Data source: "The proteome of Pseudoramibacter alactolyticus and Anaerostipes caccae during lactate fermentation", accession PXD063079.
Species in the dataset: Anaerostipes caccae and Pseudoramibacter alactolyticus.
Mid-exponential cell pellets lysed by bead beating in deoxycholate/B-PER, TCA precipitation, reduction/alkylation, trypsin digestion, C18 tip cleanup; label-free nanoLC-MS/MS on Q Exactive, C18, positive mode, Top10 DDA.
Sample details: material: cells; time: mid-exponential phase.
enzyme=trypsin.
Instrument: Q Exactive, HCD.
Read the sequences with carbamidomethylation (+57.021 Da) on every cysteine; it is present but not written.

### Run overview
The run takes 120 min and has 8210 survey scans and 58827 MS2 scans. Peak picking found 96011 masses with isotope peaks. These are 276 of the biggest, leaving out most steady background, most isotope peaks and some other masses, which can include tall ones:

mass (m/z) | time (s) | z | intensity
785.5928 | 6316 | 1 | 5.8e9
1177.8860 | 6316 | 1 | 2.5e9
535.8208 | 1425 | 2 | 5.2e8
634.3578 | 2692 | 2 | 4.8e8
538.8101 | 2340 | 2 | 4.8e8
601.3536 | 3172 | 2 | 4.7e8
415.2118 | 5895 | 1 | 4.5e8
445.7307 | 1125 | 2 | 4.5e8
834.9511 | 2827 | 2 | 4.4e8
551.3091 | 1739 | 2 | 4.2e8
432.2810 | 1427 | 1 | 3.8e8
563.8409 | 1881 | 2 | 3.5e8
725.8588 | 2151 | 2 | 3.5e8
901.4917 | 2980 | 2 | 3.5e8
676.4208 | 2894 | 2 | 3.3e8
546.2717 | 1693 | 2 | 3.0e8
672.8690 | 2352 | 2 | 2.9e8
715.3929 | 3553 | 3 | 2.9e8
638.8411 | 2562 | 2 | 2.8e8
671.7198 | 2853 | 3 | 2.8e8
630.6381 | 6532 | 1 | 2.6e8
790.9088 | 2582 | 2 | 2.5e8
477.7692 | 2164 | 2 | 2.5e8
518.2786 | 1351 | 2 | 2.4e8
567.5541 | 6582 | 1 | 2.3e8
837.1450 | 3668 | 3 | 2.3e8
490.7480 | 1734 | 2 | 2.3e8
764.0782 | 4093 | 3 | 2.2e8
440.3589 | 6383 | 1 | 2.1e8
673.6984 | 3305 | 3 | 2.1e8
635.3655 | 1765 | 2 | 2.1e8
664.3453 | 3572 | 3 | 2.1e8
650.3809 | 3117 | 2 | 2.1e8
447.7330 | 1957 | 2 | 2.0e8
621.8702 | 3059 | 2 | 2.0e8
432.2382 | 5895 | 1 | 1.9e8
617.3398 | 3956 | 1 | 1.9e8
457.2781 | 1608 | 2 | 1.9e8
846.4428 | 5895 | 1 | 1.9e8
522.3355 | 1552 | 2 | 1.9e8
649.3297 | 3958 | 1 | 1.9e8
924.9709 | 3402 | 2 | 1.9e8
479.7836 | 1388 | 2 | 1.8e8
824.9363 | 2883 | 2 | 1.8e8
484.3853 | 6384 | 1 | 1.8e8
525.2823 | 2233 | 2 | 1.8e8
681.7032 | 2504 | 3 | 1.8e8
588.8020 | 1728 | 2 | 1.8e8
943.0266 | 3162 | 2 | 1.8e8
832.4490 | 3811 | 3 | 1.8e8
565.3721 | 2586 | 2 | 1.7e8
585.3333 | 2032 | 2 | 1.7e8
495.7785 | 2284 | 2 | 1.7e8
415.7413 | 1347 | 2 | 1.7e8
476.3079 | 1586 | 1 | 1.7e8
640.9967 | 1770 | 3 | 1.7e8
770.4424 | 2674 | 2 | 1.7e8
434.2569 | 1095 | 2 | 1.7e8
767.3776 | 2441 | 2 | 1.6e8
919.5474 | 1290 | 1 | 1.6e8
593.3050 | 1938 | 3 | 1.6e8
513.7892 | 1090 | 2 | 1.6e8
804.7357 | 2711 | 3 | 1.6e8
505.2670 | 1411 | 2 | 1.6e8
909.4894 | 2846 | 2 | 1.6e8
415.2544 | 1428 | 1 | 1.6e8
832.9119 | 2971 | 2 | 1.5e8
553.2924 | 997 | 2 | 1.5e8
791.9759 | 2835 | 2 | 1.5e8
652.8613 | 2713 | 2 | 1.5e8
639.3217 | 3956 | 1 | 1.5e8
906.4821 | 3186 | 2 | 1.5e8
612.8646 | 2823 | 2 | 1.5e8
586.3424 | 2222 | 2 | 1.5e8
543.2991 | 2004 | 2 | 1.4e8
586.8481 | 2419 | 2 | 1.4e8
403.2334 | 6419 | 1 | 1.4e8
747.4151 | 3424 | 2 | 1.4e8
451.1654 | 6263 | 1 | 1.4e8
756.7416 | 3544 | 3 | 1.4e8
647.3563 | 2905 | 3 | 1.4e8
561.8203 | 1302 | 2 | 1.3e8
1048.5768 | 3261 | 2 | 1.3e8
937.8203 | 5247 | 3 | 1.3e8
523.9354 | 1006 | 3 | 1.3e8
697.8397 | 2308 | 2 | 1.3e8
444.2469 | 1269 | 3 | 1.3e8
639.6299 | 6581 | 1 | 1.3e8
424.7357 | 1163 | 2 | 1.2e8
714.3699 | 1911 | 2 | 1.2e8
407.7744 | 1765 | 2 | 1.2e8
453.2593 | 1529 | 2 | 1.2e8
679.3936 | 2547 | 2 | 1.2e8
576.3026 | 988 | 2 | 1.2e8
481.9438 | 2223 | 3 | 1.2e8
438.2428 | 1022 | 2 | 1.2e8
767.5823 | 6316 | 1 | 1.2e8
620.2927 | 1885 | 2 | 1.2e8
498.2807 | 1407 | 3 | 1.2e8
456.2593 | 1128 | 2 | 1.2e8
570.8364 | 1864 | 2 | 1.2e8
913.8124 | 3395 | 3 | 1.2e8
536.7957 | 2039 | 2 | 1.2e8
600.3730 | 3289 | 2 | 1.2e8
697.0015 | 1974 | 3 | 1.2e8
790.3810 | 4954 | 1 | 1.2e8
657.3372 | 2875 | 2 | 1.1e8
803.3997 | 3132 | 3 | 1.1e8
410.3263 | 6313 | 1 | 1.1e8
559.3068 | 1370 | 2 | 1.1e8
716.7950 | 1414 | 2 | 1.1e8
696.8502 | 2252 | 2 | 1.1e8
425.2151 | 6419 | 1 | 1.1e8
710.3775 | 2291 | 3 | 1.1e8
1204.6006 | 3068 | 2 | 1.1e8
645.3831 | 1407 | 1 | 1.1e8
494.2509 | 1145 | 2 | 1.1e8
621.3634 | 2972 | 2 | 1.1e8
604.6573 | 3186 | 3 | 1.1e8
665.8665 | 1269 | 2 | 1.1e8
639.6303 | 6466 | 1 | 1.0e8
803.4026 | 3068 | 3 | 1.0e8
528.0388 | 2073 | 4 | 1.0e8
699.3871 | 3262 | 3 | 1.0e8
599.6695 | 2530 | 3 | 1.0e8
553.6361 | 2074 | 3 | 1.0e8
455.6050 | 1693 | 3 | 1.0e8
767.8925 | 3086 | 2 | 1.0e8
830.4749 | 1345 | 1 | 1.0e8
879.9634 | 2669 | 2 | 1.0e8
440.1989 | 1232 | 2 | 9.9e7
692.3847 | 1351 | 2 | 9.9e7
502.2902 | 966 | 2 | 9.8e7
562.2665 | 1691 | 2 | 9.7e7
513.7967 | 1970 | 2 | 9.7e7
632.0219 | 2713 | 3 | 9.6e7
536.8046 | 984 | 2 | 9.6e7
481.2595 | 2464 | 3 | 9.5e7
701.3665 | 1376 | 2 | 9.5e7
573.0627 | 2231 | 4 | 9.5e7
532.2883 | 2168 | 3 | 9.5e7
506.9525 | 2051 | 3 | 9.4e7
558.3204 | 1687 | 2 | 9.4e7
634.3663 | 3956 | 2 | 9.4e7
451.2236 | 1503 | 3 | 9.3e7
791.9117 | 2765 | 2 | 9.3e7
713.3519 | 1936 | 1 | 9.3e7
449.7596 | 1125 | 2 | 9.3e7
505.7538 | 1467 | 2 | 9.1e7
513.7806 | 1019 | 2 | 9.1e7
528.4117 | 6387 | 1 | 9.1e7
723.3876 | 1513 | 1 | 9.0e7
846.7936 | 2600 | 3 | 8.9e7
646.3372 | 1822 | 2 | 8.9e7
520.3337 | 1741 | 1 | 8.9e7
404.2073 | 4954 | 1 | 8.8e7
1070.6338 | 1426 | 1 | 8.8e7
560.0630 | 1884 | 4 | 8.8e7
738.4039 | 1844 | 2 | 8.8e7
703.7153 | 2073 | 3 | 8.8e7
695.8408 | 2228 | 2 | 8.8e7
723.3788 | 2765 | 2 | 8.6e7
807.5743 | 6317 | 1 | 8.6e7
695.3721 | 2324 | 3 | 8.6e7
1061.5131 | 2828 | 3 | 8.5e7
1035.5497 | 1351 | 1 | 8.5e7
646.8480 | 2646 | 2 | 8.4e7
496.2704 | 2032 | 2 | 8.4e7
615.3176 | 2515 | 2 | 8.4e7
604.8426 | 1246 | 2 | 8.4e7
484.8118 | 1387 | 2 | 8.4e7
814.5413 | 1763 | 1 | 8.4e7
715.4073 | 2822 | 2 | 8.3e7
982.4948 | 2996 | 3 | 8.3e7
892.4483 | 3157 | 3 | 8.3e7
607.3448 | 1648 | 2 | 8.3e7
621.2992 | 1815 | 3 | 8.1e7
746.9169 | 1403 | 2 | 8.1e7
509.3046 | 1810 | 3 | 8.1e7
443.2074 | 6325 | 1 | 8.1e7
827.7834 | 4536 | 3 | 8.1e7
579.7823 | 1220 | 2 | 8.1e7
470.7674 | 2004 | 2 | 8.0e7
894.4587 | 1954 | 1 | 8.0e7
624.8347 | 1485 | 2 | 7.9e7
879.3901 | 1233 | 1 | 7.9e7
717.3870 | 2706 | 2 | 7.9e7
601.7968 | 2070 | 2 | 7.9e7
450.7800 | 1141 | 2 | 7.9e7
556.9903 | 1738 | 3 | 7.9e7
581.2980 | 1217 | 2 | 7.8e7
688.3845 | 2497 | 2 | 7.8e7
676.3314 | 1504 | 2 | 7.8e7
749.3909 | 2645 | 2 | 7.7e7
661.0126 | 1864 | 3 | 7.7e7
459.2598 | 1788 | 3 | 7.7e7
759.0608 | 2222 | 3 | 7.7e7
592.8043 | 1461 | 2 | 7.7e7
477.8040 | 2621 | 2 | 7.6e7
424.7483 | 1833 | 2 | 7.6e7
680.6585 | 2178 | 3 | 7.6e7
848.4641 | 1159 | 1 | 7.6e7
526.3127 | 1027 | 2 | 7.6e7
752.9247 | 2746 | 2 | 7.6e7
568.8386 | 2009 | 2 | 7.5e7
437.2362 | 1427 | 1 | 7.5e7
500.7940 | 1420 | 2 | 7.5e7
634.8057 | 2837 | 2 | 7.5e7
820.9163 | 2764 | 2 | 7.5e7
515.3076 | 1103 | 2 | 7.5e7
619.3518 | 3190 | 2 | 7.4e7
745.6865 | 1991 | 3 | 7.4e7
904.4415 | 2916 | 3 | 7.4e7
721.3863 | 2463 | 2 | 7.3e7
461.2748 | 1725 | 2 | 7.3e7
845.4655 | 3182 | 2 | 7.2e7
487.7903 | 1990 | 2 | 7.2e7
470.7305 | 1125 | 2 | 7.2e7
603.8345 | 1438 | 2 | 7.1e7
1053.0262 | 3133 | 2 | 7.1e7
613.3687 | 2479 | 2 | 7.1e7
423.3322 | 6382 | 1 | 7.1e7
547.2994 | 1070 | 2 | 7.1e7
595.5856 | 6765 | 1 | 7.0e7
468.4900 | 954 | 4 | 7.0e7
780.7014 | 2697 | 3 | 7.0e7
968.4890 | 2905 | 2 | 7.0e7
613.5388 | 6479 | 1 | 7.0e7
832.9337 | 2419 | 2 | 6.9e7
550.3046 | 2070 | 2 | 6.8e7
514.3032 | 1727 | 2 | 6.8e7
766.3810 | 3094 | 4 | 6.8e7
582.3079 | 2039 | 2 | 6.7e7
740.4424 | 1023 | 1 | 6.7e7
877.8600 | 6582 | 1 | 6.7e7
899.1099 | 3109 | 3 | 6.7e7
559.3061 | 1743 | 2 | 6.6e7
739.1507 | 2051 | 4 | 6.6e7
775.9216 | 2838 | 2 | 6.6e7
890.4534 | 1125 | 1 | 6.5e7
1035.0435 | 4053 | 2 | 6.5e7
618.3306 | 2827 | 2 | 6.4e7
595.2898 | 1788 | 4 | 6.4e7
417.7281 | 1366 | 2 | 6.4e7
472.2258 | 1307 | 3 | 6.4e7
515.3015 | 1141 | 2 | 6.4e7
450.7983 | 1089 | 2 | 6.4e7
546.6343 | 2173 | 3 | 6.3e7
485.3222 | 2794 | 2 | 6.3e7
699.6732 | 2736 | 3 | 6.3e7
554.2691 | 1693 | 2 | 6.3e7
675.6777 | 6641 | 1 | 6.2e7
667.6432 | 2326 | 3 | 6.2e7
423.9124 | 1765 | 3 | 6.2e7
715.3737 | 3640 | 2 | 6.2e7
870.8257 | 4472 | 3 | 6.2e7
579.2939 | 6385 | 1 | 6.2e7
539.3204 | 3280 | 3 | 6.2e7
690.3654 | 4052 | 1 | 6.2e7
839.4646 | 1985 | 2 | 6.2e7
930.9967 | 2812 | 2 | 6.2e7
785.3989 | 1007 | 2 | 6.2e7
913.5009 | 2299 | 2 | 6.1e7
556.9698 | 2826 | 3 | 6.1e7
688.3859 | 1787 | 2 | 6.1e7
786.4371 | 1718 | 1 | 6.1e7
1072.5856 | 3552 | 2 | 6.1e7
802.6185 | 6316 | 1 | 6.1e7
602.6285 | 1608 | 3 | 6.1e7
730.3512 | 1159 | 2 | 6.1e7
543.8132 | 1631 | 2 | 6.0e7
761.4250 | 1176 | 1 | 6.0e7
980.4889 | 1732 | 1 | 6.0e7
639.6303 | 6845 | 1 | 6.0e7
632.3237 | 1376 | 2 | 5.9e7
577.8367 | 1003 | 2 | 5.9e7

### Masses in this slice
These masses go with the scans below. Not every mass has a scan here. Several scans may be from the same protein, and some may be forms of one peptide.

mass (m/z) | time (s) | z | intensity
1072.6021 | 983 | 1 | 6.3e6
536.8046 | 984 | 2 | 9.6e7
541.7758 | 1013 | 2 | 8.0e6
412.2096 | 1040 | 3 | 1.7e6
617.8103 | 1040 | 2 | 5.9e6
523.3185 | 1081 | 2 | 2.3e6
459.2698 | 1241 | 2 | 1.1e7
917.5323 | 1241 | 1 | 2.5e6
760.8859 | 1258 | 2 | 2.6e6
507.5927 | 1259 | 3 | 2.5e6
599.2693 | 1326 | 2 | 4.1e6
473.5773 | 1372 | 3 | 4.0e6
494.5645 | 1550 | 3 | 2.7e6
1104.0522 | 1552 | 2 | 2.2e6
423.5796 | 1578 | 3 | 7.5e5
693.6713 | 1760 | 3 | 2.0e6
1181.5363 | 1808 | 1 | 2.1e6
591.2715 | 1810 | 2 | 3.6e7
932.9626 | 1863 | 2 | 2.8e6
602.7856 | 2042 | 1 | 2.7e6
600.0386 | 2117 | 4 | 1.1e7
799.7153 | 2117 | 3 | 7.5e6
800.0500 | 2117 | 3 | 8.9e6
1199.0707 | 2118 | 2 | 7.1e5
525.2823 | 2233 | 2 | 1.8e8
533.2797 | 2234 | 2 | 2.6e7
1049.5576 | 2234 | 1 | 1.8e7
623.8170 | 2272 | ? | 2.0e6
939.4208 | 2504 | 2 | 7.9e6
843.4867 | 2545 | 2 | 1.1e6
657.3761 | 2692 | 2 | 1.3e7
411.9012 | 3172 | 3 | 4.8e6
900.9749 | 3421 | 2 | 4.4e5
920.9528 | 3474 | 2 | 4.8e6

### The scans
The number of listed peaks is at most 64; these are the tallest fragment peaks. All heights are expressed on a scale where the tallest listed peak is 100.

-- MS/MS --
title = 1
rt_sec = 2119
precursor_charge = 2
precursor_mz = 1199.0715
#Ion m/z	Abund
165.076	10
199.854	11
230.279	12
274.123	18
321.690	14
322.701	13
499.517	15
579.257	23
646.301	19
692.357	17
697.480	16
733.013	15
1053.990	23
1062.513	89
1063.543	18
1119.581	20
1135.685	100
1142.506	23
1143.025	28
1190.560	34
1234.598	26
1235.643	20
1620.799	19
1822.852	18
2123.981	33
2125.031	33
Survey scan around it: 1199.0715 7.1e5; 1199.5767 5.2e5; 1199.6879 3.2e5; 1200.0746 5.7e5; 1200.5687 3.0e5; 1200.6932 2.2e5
Match: ICPFGAMEEKDGKLEINSACK (strong, 90%)
From: Electron transfer flavoprotein FAD-binding domain protein (etfA, B0MCR0, Anaerostipes caccae)
Ion assignments: 1062.51 y19(2+), 1190.56 parent-17(2+), 2123.98 y19, 1234.60 y11, 1142.51 y20(2+), 579.26 y5, 1053.99 y19-17(2+), 1119.58 y10, 646.30 b6, 1620.80 y14, 274.12 b2, 1822.85 y16

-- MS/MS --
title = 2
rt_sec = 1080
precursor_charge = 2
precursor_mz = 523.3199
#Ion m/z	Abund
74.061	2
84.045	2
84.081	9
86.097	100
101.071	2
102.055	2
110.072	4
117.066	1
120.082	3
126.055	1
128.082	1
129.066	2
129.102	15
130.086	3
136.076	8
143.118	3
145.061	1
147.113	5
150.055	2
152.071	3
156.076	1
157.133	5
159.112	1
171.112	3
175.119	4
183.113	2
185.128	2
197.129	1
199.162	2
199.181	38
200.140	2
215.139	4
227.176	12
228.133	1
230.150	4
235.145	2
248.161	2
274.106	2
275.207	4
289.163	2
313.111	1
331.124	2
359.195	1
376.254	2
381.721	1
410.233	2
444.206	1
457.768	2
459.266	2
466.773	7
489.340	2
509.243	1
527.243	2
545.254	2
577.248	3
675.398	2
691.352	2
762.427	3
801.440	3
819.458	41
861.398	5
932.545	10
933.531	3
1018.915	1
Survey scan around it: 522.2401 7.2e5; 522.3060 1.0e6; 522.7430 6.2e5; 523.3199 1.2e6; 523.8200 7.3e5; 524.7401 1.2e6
Match: ILGSGELTKK (very strong, 99%)
From: Large ribosomal subunit protein uL15 (rplO, B0MGV6, Anaerostipes caccae)
Ion assignments: 86.10 immonium L/I, 819.46 y8, 199.18 a2, 129.10 y1-18, 227.18 b2, 932.55 y9, 84.08 immonium K-17, 466.77 y9(2+), 147.11 y1, 215.14 int LT, 275.21 y2, 230.15 int TK, 762.43 y7, 130.09 y1-17, 801.44 y8-18, 171.11 int LG, 143.12 int LG-28, 376.25 y3, 84.05 immonium E-18, 489.34 y4, 102.06 immonium E, 675.40 y6, 331.12 int GSGE, 74.06 immonium T, 457.77 y9-18(2+), 410.23 y8(2+), 197.13 int LT-18, 381.72 y7(2+), 145.06 int GS, 117.07 int GS-28

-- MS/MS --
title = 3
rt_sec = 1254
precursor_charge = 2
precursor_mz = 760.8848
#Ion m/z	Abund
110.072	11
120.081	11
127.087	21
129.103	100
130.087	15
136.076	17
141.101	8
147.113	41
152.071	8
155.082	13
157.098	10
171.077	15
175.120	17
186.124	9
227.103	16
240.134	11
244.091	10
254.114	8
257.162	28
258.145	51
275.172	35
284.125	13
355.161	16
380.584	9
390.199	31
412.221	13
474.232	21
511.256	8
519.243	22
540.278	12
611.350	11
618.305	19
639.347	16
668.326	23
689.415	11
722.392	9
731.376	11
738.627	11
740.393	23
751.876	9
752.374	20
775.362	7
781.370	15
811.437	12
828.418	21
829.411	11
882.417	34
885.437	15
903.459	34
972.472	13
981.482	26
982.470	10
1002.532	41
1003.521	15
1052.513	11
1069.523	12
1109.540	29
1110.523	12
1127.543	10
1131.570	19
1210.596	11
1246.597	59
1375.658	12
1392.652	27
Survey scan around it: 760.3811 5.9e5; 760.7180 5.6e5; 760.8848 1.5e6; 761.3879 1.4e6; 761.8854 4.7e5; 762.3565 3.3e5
Match: KGPEGAVTYVEDQK (very strong, 99%)
From: Electron transfer flavoprotein FAD-binding domain protein (etfA, B0MCR0, Anaerostipes caccae)
Ion assignments: 129.10 y1-18, 1246.60 b12, 258.15 y2-17, 1002.53 b10, 147.11 y1, 275.17 y2, 903.46 b9, 882.42 y7, 390.20 y3, 1109.54 y10, 257.16 y2-18, 1392.65 y13, 981.48 y8, 740.39 b8, 668.33 y12(2+), 519.24 y4, 127.09 int GP-28, 752.37 parent-17(2+), 618.31 y5, 1131.57 b11, 136.08 immonium Y, 227.10 int PE, 639.35 b7, 355.16 int PEGA, 781.37 y6, 130.09 y1-17, 885.44 b9-18, 284.13 int GPE, 155.08 int GP, 412.22 b4, 1375.66 y13-17, 540.28 b6, 611.35 a7, 1052.51 y9, 722.39 b8-18, 751.88 parent-18(2+), 186.12 b2

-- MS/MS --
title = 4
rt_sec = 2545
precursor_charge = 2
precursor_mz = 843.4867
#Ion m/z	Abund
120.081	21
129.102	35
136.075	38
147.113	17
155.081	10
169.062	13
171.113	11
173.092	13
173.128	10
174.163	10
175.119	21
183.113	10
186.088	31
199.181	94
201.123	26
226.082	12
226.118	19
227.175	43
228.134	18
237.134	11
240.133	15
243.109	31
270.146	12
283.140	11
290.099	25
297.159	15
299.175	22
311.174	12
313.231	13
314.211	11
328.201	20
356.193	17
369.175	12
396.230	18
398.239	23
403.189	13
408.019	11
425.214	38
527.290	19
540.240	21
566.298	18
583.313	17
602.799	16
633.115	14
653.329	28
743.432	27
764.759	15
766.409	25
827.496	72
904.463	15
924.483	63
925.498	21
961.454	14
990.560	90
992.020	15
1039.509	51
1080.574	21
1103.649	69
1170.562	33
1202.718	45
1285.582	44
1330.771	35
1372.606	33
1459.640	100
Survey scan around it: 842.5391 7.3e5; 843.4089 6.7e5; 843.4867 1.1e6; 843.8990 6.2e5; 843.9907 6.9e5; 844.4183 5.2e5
Match: GQGIQVIYGPQVSVIK (very strong, 99%)
From: PTS system, glucose-like IIB component (HMP0721_1364, E6MH79, Pseudoramibacter alactolyticus)
Ion assignments: 990.56 y9, 827.50 y8, 1103.65 y10, 1202.72 y11, 136.08 immonium Y, 129.10 y1-18, 1330.77 y12, 186.09 b2, 243.11 b3, 398.24 int GIQV, 566.30 b6-17, 583.31 b6, 356.19 b4, 147.11 y1, 169.06 b2-17, 226.08 b3-17, 283.14 int GPQ
Probable second peptide in the scan: LISSDMDGTLLDSYR/2 at m/z 843.41, with 175.12 y1, 227.18 b2, 425.21 y3, 540.24 y4, 653.33 y5, 766.41 y6, 924.48 y8, 1039.51 y9, 1372.61 y12, 1459.64 y13

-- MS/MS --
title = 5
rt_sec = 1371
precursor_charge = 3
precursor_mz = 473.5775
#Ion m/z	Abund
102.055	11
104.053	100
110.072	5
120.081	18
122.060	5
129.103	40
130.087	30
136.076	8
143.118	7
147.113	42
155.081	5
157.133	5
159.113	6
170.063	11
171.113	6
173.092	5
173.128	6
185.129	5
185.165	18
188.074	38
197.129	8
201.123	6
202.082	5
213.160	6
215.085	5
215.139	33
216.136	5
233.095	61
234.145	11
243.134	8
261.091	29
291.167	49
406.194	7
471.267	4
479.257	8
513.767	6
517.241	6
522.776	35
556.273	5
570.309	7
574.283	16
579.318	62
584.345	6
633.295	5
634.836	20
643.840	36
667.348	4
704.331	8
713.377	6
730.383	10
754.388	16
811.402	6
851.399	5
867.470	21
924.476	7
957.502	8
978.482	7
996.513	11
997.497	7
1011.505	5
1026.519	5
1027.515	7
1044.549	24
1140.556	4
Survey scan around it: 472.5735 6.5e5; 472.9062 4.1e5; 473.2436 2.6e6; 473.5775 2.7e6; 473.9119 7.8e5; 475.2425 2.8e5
Match: MELSNLRPADGSK via the M+1 peak (very strong, 99%)
From: Large ribosomal subunit protein uL15 (rplO, B0MGV6, Anaerostipes caccae)
Ion assignments: 104.05 immonium M, 579.32 y11(2+), 233.10 a2, 291.17 y3, 147.11 y1, 129.10 y1-18, 643.84 y12(2+), 522.78 y10(2+), 215.14 int EL-28, 130.09 y1-17, 261.09 b2, 1044.55 y10, 634.84 y12-18(2+), 574.28 y6, 234.15 y2, 102.06 immonium E, 730.38 y7, 479.26 y9(2+), 243.13 int EL, 1027.52 y10-17, 570.31 y11-18(2+), 406.19 y4, 201.12 int LS, 513.77 y10-18(2+), 173.13 int LS-28, 216.14 y2-18, 202.08 int SN, 556.27 y6-18, 471.27 int SNLR

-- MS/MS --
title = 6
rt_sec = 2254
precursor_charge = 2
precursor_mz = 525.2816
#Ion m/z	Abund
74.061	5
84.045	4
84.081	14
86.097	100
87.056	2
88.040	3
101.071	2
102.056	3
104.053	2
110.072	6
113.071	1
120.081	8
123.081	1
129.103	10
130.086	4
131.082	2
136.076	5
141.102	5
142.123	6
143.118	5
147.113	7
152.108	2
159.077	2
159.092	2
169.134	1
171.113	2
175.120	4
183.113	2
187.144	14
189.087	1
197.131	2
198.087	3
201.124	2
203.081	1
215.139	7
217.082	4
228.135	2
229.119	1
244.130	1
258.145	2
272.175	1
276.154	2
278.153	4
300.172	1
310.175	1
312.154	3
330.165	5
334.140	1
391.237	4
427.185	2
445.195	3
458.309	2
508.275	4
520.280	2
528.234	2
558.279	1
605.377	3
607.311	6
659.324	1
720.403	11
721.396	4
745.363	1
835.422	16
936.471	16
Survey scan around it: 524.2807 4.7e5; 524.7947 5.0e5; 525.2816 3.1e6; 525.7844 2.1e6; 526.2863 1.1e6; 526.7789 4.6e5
Match: ITDLSELMK (very strong, 99%)
From: Electron transfer flavoprotein FAD-binding domain protein (etfA, B0MCR0, Anaerostipes caccae)
Ion assignments: 86.10 immonium L/I, 835.42 y7, 936.47 y8, 187.14 a2, 84.08 immonium K-17, 720.40 y6, 129.10 y1-18, 215.14 b2, 147.11 y1, 607.31 y5, 330.17 b3, 74.06 immonium T, 278.15 y2, 391.24 y3, 84.05 immonium E-18, 217.08 int TD, 130.09 y1-17, 88.04 immonium D, 102.06 immonium E, 445.20 int DLSE, 312.15 b3-18, 201.12 int LS, 520.28 y4, 104.05 immonium M, 197.13 b2-18, 183.11 int LS-18, 229.12 int DL, 659.32 b6, 189.09 int TD-28

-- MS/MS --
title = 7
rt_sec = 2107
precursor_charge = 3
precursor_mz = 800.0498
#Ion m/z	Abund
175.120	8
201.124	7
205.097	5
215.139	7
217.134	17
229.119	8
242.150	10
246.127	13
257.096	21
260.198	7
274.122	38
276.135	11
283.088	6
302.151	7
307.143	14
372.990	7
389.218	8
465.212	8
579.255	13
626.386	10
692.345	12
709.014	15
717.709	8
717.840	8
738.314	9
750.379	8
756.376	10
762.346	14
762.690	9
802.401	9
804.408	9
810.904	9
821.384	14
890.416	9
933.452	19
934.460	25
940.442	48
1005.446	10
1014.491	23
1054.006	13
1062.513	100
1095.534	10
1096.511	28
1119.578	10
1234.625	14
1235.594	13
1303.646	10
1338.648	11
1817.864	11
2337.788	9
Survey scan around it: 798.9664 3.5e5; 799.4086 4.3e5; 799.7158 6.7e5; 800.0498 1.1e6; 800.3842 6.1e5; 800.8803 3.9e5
Match: ICPFGAMEEKDGKLEINSACK via the M+1 peak (very strong, 99%)
From: Electron transfer flavoprotein FAD-binding domain protein (etfA, B0MCR0, Anaerostipes caccae)
Ion assignments: 1062.51 y19(2+), 940.44 y17(2+), 274.12 b2, 934.46 y8, 307.14 y2, 1234.63 y11, 821.38 y7, 1054.01 y19-17(2+), 246.13 a2, 579.26 y5, 692.35 y6, 276.14 int FGA, 1119.58 y10, 810.90 y14(2+), 465.21 y4, 302.15 int PFG, 205.10 int FG

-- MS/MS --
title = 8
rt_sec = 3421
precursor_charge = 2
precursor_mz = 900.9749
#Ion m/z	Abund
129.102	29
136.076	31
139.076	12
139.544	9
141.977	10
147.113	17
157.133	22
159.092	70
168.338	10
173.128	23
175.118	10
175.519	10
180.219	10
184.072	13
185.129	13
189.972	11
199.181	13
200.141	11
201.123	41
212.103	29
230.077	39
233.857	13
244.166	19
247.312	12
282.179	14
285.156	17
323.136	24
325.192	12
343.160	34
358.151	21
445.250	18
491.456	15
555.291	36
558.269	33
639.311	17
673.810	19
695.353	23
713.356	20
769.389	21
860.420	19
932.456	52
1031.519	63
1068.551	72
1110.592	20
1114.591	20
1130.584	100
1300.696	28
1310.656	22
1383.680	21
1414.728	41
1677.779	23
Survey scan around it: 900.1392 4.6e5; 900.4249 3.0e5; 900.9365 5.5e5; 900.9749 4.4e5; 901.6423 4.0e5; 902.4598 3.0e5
Match: SLWNGIVVYVDHVDGK (strong, 90%)
From: Electron transfer flavoprotein FAD-binding domain protein (etfA, B0MCR0, Anaerostipes caccae)
Ion assignments: 1130.58 y10, 159.09 immonium W, 1031.52 y9, 932.46 y8, 201.12 b2, 1414.73 y13, 555.29 y5, 558.27 b5, 136.08 immonium Y, 129.10 y1-18, 1300.70 y12, 173.13 a2, 358.15 int WNG, 769.39 y7, 1383.68 b12, 1114.59 b10-17, 147.11 y1, 285.16 int NGI

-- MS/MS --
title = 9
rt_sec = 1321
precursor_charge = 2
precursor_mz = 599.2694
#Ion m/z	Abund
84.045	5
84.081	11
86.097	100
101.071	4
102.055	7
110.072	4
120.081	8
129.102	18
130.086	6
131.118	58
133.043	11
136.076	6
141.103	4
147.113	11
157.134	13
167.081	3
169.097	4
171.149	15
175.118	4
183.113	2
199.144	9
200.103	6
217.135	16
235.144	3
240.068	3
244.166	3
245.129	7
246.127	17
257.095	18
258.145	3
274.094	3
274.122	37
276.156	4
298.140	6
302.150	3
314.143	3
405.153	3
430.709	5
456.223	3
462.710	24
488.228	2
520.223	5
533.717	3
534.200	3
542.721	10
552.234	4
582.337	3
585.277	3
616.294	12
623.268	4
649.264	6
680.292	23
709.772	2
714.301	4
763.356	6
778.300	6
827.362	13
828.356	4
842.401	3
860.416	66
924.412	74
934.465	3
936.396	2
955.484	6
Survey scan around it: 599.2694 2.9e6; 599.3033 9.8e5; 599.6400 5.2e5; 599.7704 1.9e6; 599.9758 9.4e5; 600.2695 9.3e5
Match: ICPFGAM[Oxidation]EEK (very strong, 99%)
From: Electron transfer flavoprotein FAD-binding domain protein (etfA, B0MCR0, Anaerostipes caccae)
Ion assignments: 86.10 immonium L/I, 924.41 y8, 860.42 y8-64, 274.12 b2, 462.71 y8(2+), 680.29 y6, 129.10 y1-18, 246.13 a2, 217.14 int PF-28, 827.36 y7, 616.29 y6-64, 84.08 immonium K-17, 147.11 y1, 133.04 immonium C(cam), 542.72 y9(2+), 120.08 immonium F, 245.13 int PF, 102.06 immonium E, 130.09 y1-17, 649.26 int PFGAM[Oxidation]E, 430.71 y8-64(2+), 84.05 immonium E-18, 520.22 int PFGAM[Oxidation], 276.16 y2, 552.23 y4, 623.27 y5, 302.15 int PFG, 258.15 y2-18, 533.72 y9-18(2+)

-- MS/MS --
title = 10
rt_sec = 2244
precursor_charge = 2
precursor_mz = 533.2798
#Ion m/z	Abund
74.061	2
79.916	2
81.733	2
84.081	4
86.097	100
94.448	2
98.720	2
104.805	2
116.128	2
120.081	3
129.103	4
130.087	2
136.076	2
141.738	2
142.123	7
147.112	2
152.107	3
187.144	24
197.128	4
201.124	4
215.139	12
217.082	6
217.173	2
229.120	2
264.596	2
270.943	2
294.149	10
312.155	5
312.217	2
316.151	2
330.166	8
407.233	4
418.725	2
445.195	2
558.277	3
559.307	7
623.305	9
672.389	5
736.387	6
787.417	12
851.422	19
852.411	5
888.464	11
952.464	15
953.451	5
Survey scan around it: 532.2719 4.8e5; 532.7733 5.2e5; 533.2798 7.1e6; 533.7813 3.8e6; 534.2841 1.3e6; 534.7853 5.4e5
Relative to scan 6, this peptide measures about 16.00 Da heavier. Shared peaks include that scan's b2, b3 and y1. Shifted by that mass: that scan's y2 to 294.15, y3 to 407.23, y5 to 623.31, y6 to 736.39, y7 to 851.42.
Match: ITDLSELM[Oxidation]K (very strong, 99%)
From: Electron transfer flavoprotein FAD-binding domain protein (etfA, B0MCR0, Anaerostipes caccae)
Ion assignments: 86.10 immonium L/I, 187.14 a2, 851.42 y7, 952.46 y8, 215.14 b2, 787.42 y7-64, 888.46 y8-64, 294.15 y2, 623.31 y5, 330.17 b3, 559.31 y5-64, 217.08 int TD, 736.39 y6, 312.16 y5(2+), 672.39 y6-64, 84.08 immonium K-17, 129.10 y1-18, 201.12 int LS, 197.13 b2-18, 407.23 y3, 74.06 immonium T, 445.20 int DLSE, 147.11 y1, 316.15 int DLS, 130.09 y1-17, 229.12 int DL

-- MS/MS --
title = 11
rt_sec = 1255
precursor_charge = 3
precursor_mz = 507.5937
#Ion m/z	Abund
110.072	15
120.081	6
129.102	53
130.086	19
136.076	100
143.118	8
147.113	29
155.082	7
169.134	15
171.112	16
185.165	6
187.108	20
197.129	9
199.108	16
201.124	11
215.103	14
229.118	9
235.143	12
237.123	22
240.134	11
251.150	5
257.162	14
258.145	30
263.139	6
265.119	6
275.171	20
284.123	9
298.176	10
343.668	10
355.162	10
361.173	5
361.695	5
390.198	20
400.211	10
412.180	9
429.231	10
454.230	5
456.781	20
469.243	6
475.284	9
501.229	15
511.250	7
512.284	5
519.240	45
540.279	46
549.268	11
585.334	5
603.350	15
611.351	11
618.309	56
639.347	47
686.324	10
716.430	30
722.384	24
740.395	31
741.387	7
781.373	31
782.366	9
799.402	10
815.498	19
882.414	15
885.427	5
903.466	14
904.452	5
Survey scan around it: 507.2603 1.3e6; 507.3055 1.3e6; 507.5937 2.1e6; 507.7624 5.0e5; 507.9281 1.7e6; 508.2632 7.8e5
The same neutral mass as scan 3, in a different charge state and at about the same time. The peaks in common include scan 3's b9, y1, y2, y3, y4, y5, y6 and y7.
Match: KGPEGAVTYVEDQK (very strong, 99%)
From: Electron transfer flavoprotein FAD-binding domain protein (etfA, B0MCR0, Anaerostipes caccae)
Ion assignments: 136.08 immonium Y, 618.31 y5, 129.10 y1-18, 639.35 b7, 540.28 b6, 519.24 y4, 781.37 y6, 740.40 b8, 258.15 y2-17, 147.11 y1, 722.38 b8-18, 237.12 int TY-28, 390.20 y3, 275.17 y2, 130.09 y1-17, 171.11 int AV, 501.23 y4-18, 882.41 y7, 257.16 y2-18, 903.47 b9, 235.14 int YV-28, 611.35 a7, 201.12 int VT, 355.16 int PEGA, 284.12 int GPE, 229.12 int VE, 143.12 int AV-28, 155.08 int GP, 263.14 int YV, 265.12 int TY, 469.24 b5, 454.23 int PEGAV, 512.28 a6, 361.70 b8-18(2+)

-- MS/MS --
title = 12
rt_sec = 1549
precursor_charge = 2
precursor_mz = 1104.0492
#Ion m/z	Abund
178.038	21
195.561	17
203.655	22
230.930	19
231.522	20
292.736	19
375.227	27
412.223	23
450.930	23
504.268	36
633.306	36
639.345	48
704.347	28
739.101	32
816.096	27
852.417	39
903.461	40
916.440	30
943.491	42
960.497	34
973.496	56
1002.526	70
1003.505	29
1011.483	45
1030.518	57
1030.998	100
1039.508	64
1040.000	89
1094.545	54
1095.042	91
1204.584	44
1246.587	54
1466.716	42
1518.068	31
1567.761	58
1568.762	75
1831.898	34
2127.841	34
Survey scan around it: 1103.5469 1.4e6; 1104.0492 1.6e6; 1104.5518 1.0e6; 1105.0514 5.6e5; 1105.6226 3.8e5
Match: KGPEGAVTYVEDQKAEEIDK via the M+1 peak (very strong, 99%)
From: Electron transfer flavoprotein FAD-binding domain protein (etfA, B0MCR0, Anaerostipes caccae)
Ion assignments: 1031.00 y19-17(2+), 1095.04 parent-17(2+), 1568.76 y13 M+1, 1002.53 b10, 1039.51 y19(2+), 1567.76 y13, 1246.59 b12, 1094.55 parent-18(2+), 639.35 b7, 1204.58 y10, 943.49 y8-17, 1466.72 y12, 903.46 b9, 633.31 y5, 504.27 y4, 960.50 y8, 1831.90 b17, 916.44 b17(2+), 704.35 y6, 375.23 y3, 412.22 b4

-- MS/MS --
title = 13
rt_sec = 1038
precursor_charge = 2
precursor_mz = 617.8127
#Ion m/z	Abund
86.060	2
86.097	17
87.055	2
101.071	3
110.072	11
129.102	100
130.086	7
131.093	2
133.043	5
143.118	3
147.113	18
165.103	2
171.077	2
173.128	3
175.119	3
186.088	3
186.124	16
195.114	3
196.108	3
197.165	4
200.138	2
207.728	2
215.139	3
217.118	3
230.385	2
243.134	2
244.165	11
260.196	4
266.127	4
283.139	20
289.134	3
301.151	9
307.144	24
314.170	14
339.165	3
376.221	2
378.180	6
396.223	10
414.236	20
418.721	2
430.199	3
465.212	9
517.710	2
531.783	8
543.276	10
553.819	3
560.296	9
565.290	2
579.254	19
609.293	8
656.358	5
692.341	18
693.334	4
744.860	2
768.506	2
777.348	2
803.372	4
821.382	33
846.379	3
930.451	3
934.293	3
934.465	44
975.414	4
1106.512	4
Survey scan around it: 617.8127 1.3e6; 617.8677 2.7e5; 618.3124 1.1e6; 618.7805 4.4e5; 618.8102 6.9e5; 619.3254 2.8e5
Match: DGKLEINSACK (very strong, 99%)
From: Electron transfer flavoprotein FAD-binding domain protein (etfA, B0MCR0, Anaerostipes caccae)
Ion assignments: 129.10 y1-18, 934.47 y8, 821.38 y7, 307.14 y2, 283.14 b3-18, 414.24 b4, 579.25 y5, 692.34 y6, 147.11 y1, 86.10 immonium L/I, 186.12 int GK, 543.28 b5, 396.22 b4-18, 465.21 y4, 560.30 y10(2+), 301.15 b3, 609.29 parent-17(2+), 531.78 y9(2+), 130.09 y1-17, 378.18 y3, 133.04 immonium C(cam), 656.36 b6, 803.37 y7-18, 289.13 y2-18, 215.14 int LE-28, 87.06 immonium N, 243.13 int LE

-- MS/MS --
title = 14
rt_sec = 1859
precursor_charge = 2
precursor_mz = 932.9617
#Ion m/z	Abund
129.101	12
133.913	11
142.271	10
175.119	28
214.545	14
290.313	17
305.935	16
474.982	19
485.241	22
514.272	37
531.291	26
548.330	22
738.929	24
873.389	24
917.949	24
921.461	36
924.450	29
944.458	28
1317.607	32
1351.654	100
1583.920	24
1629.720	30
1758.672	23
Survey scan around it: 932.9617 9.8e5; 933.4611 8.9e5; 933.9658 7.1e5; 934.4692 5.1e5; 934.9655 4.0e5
Match: SGGGVRPGFEGGQMPLYR (weak, 60%) or something unlisted (weak, 40%)
From: Large ribosomal subunit protein uL15 (rplO, B0MGV6, Anaerostipes caccae), if the peptide is right
Ion assignments: 1351.65 y12, 514.27 b6, 921.46 y8, 1317.61 b14, 924.45 parent-17(2+), 175.12 y1, 944.46 b10, 531.29 y4-17

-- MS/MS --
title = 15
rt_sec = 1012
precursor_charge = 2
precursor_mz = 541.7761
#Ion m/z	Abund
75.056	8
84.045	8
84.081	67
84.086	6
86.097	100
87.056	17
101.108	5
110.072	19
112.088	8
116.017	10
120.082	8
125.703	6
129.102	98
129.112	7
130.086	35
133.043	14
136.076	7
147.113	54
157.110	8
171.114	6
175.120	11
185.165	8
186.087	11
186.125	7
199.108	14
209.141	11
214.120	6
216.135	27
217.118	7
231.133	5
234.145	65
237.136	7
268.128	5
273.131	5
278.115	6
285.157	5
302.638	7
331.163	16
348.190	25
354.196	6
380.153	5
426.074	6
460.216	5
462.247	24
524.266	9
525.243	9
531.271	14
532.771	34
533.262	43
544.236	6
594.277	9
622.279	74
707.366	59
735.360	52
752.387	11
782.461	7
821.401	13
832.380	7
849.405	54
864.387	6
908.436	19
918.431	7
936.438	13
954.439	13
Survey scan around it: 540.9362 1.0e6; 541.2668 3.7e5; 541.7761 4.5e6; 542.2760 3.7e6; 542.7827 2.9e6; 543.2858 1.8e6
Match: RGFTCINSK (very strong, 99%)
From: Large ribosomal subunit protein uL15 (rplO, B0MGV6, Anaerostipes caccae)
Ion assignments: 86.10 immonium L/I, 129.10 y1-18, 622.28 b5, 84.08 immonium K-17, 234.15 y2, 707.37 a6, 147.11 y1, 849.41 b7, 735.36 b6, 533.26 parent-17(2+), 130.09 y1-17, 532.77 parent-18(2+), 216.14 y2-18, 348.19 y3, 462.25 b4, 908.44 y8-18, 87.06 immonium N, 331.16 y3-17, 133.04 immonium C(cam), 936.44 b8, 120.08 immonium F, 112.09 immonium R-17, 217.12 y2-17, 129.11 a1, 302.64 b5-18(2+), 918.43 b8-18, 832.38 b7-17, 101.11 immonium K

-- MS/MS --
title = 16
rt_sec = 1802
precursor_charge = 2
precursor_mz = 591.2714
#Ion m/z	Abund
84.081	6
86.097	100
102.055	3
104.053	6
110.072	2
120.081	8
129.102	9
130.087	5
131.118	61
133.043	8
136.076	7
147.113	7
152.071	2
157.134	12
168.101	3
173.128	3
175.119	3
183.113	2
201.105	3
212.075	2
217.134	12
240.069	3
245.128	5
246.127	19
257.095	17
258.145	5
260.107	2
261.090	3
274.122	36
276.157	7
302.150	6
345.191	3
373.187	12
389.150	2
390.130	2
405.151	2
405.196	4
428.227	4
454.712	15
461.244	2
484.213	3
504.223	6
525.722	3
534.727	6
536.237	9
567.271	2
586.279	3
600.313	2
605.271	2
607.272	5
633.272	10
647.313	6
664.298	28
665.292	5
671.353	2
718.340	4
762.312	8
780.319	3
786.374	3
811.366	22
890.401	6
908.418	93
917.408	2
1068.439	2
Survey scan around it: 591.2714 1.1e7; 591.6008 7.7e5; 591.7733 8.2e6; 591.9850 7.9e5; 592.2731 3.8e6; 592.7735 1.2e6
Against scan 9, the neutral mass is about 16.00 Da lighter. Recurring here: scan 9's b2, y1 and y2. Moved by the same mass: scan 9's y4 to 536.24, y5 to 607.27, y6 to 664.30, y7 to 811.37, y8 to 908.42.
Match: ICPFGAMEEK (very strong, 99%)
From: Electron transfer flavoprotein FAD-binding domain protein (etfA, B0MCR0, Anaerostipes caccae)
Ion assignments: 86.10 immonium L/I, 908.42 y8, 274.12 b2, 664.30 y6, 811.37 y7, 246.13 a2, 454.71 y8(2+), 217.13 int PF-28, 373.19 int PFGA, 633.27 int PFGAME, 129.10 y1-18, 536.24 y4, 133.04 immonium C(cam), 120.08 immonium F, 276.16 y2, 147.11 y1, 104.05 immonium M, 504.22 int PFGAM, 890.40 y8-18, 302.15 int PFG, 534.73 y9(2+), 84.08 immonium K-17, 245.13 int PF, 607.27 y5, 258.15 y2-18, 130.09 y1-17, 405.20 y3, 525.72 y9-18(2+), 102.06 immonium E, 261.09 int ME, 390.13 int MEE, 389.15 int GAME, 1068.44 y9, 260.11 int GAM

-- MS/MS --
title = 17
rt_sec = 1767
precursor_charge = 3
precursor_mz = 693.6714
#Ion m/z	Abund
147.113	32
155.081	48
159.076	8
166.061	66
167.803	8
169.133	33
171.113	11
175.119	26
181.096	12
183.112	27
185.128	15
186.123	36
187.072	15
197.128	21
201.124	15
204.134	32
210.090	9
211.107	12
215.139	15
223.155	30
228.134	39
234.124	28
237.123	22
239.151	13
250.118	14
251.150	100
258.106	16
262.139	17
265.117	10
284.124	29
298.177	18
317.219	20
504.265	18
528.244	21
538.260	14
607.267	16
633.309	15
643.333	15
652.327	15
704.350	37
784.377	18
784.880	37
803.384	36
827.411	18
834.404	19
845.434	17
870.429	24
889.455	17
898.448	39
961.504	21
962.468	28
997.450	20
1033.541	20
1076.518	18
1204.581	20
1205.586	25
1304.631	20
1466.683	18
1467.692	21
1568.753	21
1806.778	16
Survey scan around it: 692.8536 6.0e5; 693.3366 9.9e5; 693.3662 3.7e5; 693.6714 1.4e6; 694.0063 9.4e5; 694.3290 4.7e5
Match: GPEGAVTYVEDQKAEEIDK via the M+1 peak (very strong, 98%)
From: Electron transfer flavoprotein FAD-binding domain protein (etfA, B0MCR0, Anaerostipes caccae)
Ion assignments: 155.08 b2, 228.13 int GAV, 784.88 y13(2+) M+1, 704.35 y6, 147.11 y1, 284.12 b3, 962.47 y17(2+), 1205.59 y10 M+1, 1467.69 y12 M+1, 1204.58 y10, 784.38 y13(2+), 1466.68 y12, 504.27 y4, 262.14 y2, 258.11 int EGA, 633.31 y5, 652.33 y11(2+), 538.26 y9(2+)

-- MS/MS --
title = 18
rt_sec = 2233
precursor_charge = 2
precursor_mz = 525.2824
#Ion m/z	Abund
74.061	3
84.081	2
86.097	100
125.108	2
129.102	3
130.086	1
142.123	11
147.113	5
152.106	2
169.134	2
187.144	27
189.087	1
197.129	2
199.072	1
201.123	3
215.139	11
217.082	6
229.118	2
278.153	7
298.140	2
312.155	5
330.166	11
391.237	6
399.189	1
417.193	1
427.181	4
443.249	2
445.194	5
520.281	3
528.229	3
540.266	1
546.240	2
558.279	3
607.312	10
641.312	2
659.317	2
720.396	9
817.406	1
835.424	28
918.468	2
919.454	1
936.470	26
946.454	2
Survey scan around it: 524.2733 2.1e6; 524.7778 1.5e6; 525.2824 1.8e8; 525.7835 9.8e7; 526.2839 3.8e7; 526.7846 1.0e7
The same precursor as scan 6 and at about the same time. Recurring here: that scan's y1, y2, y3, y4, y5, y6, y7 and y8.
Match: ITDLSELMK (very strong, 99%)
From: Electron transfer flavoprotein FAD-binding domain protein (etfA, B0MCR0, Anaerostipes caccae)
Ion assignments: 86.10 immonium L/I, 835.42 y7, 187.14 a2, 936.47 y8, 330.17 b3, 215.14 b2, 607.31 y5, 720.40 y6, 278.15 y2, 391.24 y3, 217.08 int TD, 147.11 y1, 312.16 b3-18, 445.19 int DLSE, 129.10 y1-18, 201.12 int LS, 520.28 y4, 74.06 immonium T, 918.47 y8-18, 229.12 int DL, 443.25 b4, 641.31 b6-18, 197.13 b2-18, 84.08 immonium K-17, 130.09 y1-17, 199.07 int TD-18, 817.41 y7-18, 189.09 int TD-28

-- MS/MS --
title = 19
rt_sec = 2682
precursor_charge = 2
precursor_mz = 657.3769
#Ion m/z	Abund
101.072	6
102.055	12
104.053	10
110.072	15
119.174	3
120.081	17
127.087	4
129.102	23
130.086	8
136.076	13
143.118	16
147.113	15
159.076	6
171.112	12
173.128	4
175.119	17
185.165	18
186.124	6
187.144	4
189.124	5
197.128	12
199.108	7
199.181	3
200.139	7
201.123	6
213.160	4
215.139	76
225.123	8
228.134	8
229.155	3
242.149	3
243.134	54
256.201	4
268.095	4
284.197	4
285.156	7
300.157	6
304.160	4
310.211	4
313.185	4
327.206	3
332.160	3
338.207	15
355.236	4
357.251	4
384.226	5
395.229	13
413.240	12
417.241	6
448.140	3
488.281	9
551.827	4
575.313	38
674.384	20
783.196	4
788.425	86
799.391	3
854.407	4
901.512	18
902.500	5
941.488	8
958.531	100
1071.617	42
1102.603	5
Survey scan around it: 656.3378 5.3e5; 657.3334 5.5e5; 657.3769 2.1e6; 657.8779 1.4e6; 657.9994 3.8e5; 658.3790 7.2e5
Match: EIIGINVSALER (very strong, 99%)
From: Large ribosomal subunit protein uL15 (rplO, B0MGV6, Anaerostipes caccae)
Ion assignments: 958.53 y9, 788.43 y7, 215.14 a2, 243.13 b2, 1071.62 y10, 575.31 y5, 674.38 y6, 901.51 y8, 175.12 y1, 143.12 int IG-28, 338.21 b3-18, 395.23 b4-18, 102.06 a1, 413.24 b4, 171.11 int IG, 488.28 y4, 225.12 b2-18, 228.13 int IN, 285.16 int GIN, 200.14 int IN-28, 159.08 int SA, 417.24 y3, 384.23 int GINV, 284.20 int IIG, 304.16 y2

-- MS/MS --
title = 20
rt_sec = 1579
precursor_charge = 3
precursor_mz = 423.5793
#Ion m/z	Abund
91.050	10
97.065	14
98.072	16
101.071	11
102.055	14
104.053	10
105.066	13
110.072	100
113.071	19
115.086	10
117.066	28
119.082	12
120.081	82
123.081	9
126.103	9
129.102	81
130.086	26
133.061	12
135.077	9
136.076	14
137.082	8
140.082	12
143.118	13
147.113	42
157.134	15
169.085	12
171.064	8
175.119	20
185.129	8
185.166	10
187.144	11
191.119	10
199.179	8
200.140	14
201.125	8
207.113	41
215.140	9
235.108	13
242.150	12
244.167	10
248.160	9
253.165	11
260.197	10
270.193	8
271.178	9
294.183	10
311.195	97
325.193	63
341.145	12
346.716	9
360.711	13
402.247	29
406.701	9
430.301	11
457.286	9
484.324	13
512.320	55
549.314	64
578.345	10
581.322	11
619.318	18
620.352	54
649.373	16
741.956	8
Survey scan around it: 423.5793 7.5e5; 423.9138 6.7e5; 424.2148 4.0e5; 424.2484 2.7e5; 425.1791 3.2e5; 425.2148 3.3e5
Match: IRLEHAFNIR (very strong, 99%)
From: Tyrosine specific protein phosphatases domain-containing protein (ANACAC_00085, B0M958, Anaerostipes caccae)
Ion assignments: 110.07 immonium H, 120.08 immonium F, 549.31 y4, 325.19 b5(2+), 512.32 b4, 620.35 y5, 402.25 y3, 175.12 y1, 649.37 b5, 102.06 immonium E, 360.71 b6(2+), 484.32 a4, 253.17 b2-17, 271.18 y2-17, 270.19 b2

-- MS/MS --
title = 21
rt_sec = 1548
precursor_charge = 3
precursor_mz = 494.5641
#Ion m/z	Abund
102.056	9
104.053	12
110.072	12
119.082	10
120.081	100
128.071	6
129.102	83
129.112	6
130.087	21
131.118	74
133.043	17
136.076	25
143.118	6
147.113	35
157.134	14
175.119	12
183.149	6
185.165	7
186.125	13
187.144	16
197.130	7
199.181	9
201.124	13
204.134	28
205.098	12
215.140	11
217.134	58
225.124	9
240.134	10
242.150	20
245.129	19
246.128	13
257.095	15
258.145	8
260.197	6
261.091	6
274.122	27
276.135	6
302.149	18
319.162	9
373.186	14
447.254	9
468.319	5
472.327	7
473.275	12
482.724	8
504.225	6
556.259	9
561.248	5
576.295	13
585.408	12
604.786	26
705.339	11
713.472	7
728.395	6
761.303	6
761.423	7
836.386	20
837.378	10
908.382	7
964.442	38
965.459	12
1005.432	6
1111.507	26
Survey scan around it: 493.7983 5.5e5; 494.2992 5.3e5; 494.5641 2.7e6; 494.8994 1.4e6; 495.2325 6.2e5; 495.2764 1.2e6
Compared with scan 16, this peptide measures about 300.14 Da heavier. The peaks in common include that scan's b2 and y1. Shifted by that mass: that scan's y2 to 576.30 (y5 here), y3 to 705.34 (y6 here), y4 to 836.39 (y7 here), y6 to 964.44 (y9 here), y7 to 1111.51 (y10 here).
Match: ICPFGAMEEKDGK (very strong, 99%)
From: Electron transfer flavoprotein FAD-binding domain protein (etfA, B0MCR0, Anaerostipes caccae)
Ion assignments: 120.08 immonium F, 129.10 y1-18, 964.44 y9, 147.11 y1, 204.13 y2, 274.12 b2, 604.79 y11(2+), 1111.51 y10, 130.09 y1-17, 836.39 y7, 302.15 int PFG, 133.04 immonium C(cam), 373.19 int PFGA, 246.13 a2, 576.30 y5, 186.13 y2-18, 104.05 immonium M, 705.34 y6, 319.16 y3, 556.26 y10(2+), 447.25 y4, 102.06 immonium E, 482.72 y9(2+), 276.14 int FGA, 504.23 int PFGAM

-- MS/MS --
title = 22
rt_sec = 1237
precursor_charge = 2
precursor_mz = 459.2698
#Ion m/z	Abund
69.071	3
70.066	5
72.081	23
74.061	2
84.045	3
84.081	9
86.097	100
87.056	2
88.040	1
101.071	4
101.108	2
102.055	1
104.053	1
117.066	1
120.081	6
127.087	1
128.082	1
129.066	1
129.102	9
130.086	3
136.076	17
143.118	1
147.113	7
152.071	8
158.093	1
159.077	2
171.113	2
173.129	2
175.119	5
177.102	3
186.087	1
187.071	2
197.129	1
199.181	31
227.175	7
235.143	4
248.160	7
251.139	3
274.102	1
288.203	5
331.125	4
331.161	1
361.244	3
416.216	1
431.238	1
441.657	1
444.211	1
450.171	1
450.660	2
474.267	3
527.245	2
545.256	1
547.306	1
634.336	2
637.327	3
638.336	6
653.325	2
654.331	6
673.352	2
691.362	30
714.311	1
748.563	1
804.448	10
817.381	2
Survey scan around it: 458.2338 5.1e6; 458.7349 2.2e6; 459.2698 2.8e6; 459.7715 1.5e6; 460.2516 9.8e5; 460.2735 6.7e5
Against scan 2, the neutral mass is about 128.10 Da lighter. Recurring here: that scan's b2 and y1. Moved by the same mass: that scan's y3 to 248.16 (y2 here), y4 to 361.24 (y3 here), y6 to 547.31 (y5 here), y7 to 634.34 (y6 here), y8 to 691.36 (y7 here).
Match: ILGSGELTK (very strong, 99%)
From: Large ribosomal subunit protein uL15 (rplO, B0MGV6, Anaerostipes caccae)
Ion assignments: 86.10 immonium L/I, 199.18 a2, 691.36 y7, 804.45 y8, 84.08 immonium K-17, 129.10 y1-18, 147.11 y1, 248.16 y2, 227.18 b2, 331.13 int GSGE, 361.24 y3, 130.09 y1-17, 84.05 immonium E-18, 634.34 y6, 187.07 int GE, 74.06 immonium T, 159.08 int GE-28, 171.11 int LG, 673.35 y7-18, 101.11 immonium K, 547.31 y5, 143.12 int LG-28, 274.10 int SGE, 102.06 immonium E

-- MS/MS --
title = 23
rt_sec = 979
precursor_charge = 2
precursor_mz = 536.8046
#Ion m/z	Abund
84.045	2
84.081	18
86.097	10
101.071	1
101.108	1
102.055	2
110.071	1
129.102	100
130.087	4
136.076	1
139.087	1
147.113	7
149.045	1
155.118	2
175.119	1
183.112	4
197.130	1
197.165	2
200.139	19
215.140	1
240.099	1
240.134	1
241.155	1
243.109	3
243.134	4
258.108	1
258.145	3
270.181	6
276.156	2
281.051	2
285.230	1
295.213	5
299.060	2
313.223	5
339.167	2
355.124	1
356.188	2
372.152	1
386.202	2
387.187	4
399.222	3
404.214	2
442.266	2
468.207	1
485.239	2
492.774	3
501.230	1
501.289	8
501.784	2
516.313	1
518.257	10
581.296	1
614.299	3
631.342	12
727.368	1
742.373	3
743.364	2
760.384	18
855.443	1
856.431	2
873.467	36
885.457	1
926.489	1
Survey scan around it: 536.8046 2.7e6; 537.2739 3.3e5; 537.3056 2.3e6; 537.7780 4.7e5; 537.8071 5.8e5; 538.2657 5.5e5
Match: AKLEINQEK (very strong, 99%)
From: Electron transfer flavoprotein FAD-binding domain protein (etfA, B0MCR0, Anaerostipes caccae)
Ion assignments: 129.10 y1-18, 873.47 y7, 200.14 b2, 84.08 immonium K-17, 760.38 y6, 631.34 y5, 86.10 immonium L/I, 518.26 y4, 501.29 y8(2+), 147.11 y1, 313.22 b3, 295.21 b3-18, 243.13 int LE, 387.19 y3-17, 130.09 y1-17, 183.11 b2-17, 243.11 int NQ, 742.37 y6-18, 492.77 y8-17(2+), 258.15 y2-18, 276.16 y2, 485.24 int EINQ, 442.27 b4, 386.20 y3-18, 404.21 y3, 84.05 immonium E-18, 102.06 immonium E, 743.36 y6-17, 501.23 y4-17, 101.07 immonium Q, 215.14 int LE-28, 372.15 int NQE, 285.23 a3, 258.11 int QE, 926.49 b8, 240.10 int QE-18, 101.11 immonium K

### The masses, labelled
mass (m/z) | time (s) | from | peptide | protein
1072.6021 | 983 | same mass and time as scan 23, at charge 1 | AKLEINQEK | etfA
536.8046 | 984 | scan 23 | AKLEINQEK | etfA
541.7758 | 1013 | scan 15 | RGFTCINSK | rplO
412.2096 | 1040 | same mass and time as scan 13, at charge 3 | DGKLEINSACK | etfA
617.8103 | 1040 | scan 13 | DGKLEINSACK | etfA
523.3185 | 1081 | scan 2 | ILGSGELTKK | rplO
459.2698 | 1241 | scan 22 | ILGSGELTK | rplO
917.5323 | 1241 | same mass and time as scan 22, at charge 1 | ILGSGELTK | rplO
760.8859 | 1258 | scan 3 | KGPEGAVTYVEDQK | etfA
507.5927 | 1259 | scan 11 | KGPEGAVTYVEDQK | etfA
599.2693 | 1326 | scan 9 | ICPFGAM[Oxidation]EEK | etfA
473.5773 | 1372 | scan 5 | MELSNLRPADGSK via the M+1 peak | rplO
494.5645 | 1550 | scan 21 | ICPFGAMEEKDGK | etfA
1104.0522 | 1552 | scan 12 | KGPEGAVTYVEDQKAEEIDK via the M+1 peak | etfA
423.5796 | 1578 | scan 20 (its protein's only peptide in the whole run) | IRLEHAFNIR | Tyrosine specific protein phosphatases domain-containing protein (B0M958) (rests on one peptide)
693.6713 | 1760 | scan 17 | GPEGAVTYVEDQKAEEIDK via the M+1 peak | etfA
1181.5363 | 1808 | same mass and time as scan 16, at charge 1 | ICPFGAMEEK | etfA
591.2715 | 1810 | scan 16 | ICPFGAMEEK | etfA
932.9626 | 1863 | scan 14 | SGGGVRPGFEGGQMPLYR (uncertain) | rplO, if the peptide is right
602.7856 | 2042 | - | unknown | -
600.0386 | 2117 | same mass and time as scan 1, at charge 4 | ICPFGAMEEKDGKLEINSACK | etfA
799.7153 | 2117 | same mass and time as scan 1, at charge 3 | ICPFGAMEEKDGKLEINSACK | etfA
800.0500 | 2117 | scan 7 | ICPFGAMEEKDGKLEINSACK via the M+1 peak | etfA
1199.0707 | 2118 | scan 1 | ICPFGAMEEKDGKLEINSACK | etfA
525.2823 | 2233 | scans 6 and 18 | ITDLSELMK | etfA
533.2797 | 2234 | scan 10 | ITDLSELM[Oxidation]K | etfA
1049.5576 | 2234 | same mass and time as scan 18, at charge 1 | ITDLSELMK | etfA
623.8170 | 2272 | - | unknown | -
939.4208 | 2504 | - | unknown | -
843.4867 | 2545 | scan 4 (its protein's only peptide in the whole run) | GQGIQVIYGPQVSVIK | PTS system, glucose-like IIB component (E6MH79) (rests on one peptide)
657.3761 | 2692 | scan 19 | EIIGINVSALER | rplO
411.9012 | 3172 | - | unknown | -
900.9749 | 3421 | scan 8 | SLWNGIVVYVDHVDGK | etfA
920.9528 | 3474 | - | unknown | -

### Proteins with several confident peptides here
- Scans 1, 3, 6, 7, 8, 9, 10, 11, 12, 13, 16, 17, 18, 21 and 23: 10 peptides of Electron transfer flavoprotein FAD-binding domain protein (etfA, B0MCR0, Anaerostipes caccae). These scans cover residues 2-40 and 48-83 of its 397 residues.
- Scans 2, 5, 15, 19 and 22: 5 peptides of Large ribosomal subunit protein uL15 (rplO, B0MGV6, Anaerostipes caccae). These scans cover residues 1-13, 65-85 and 112-121 of its 147 residues. Scan 14 may belong here too.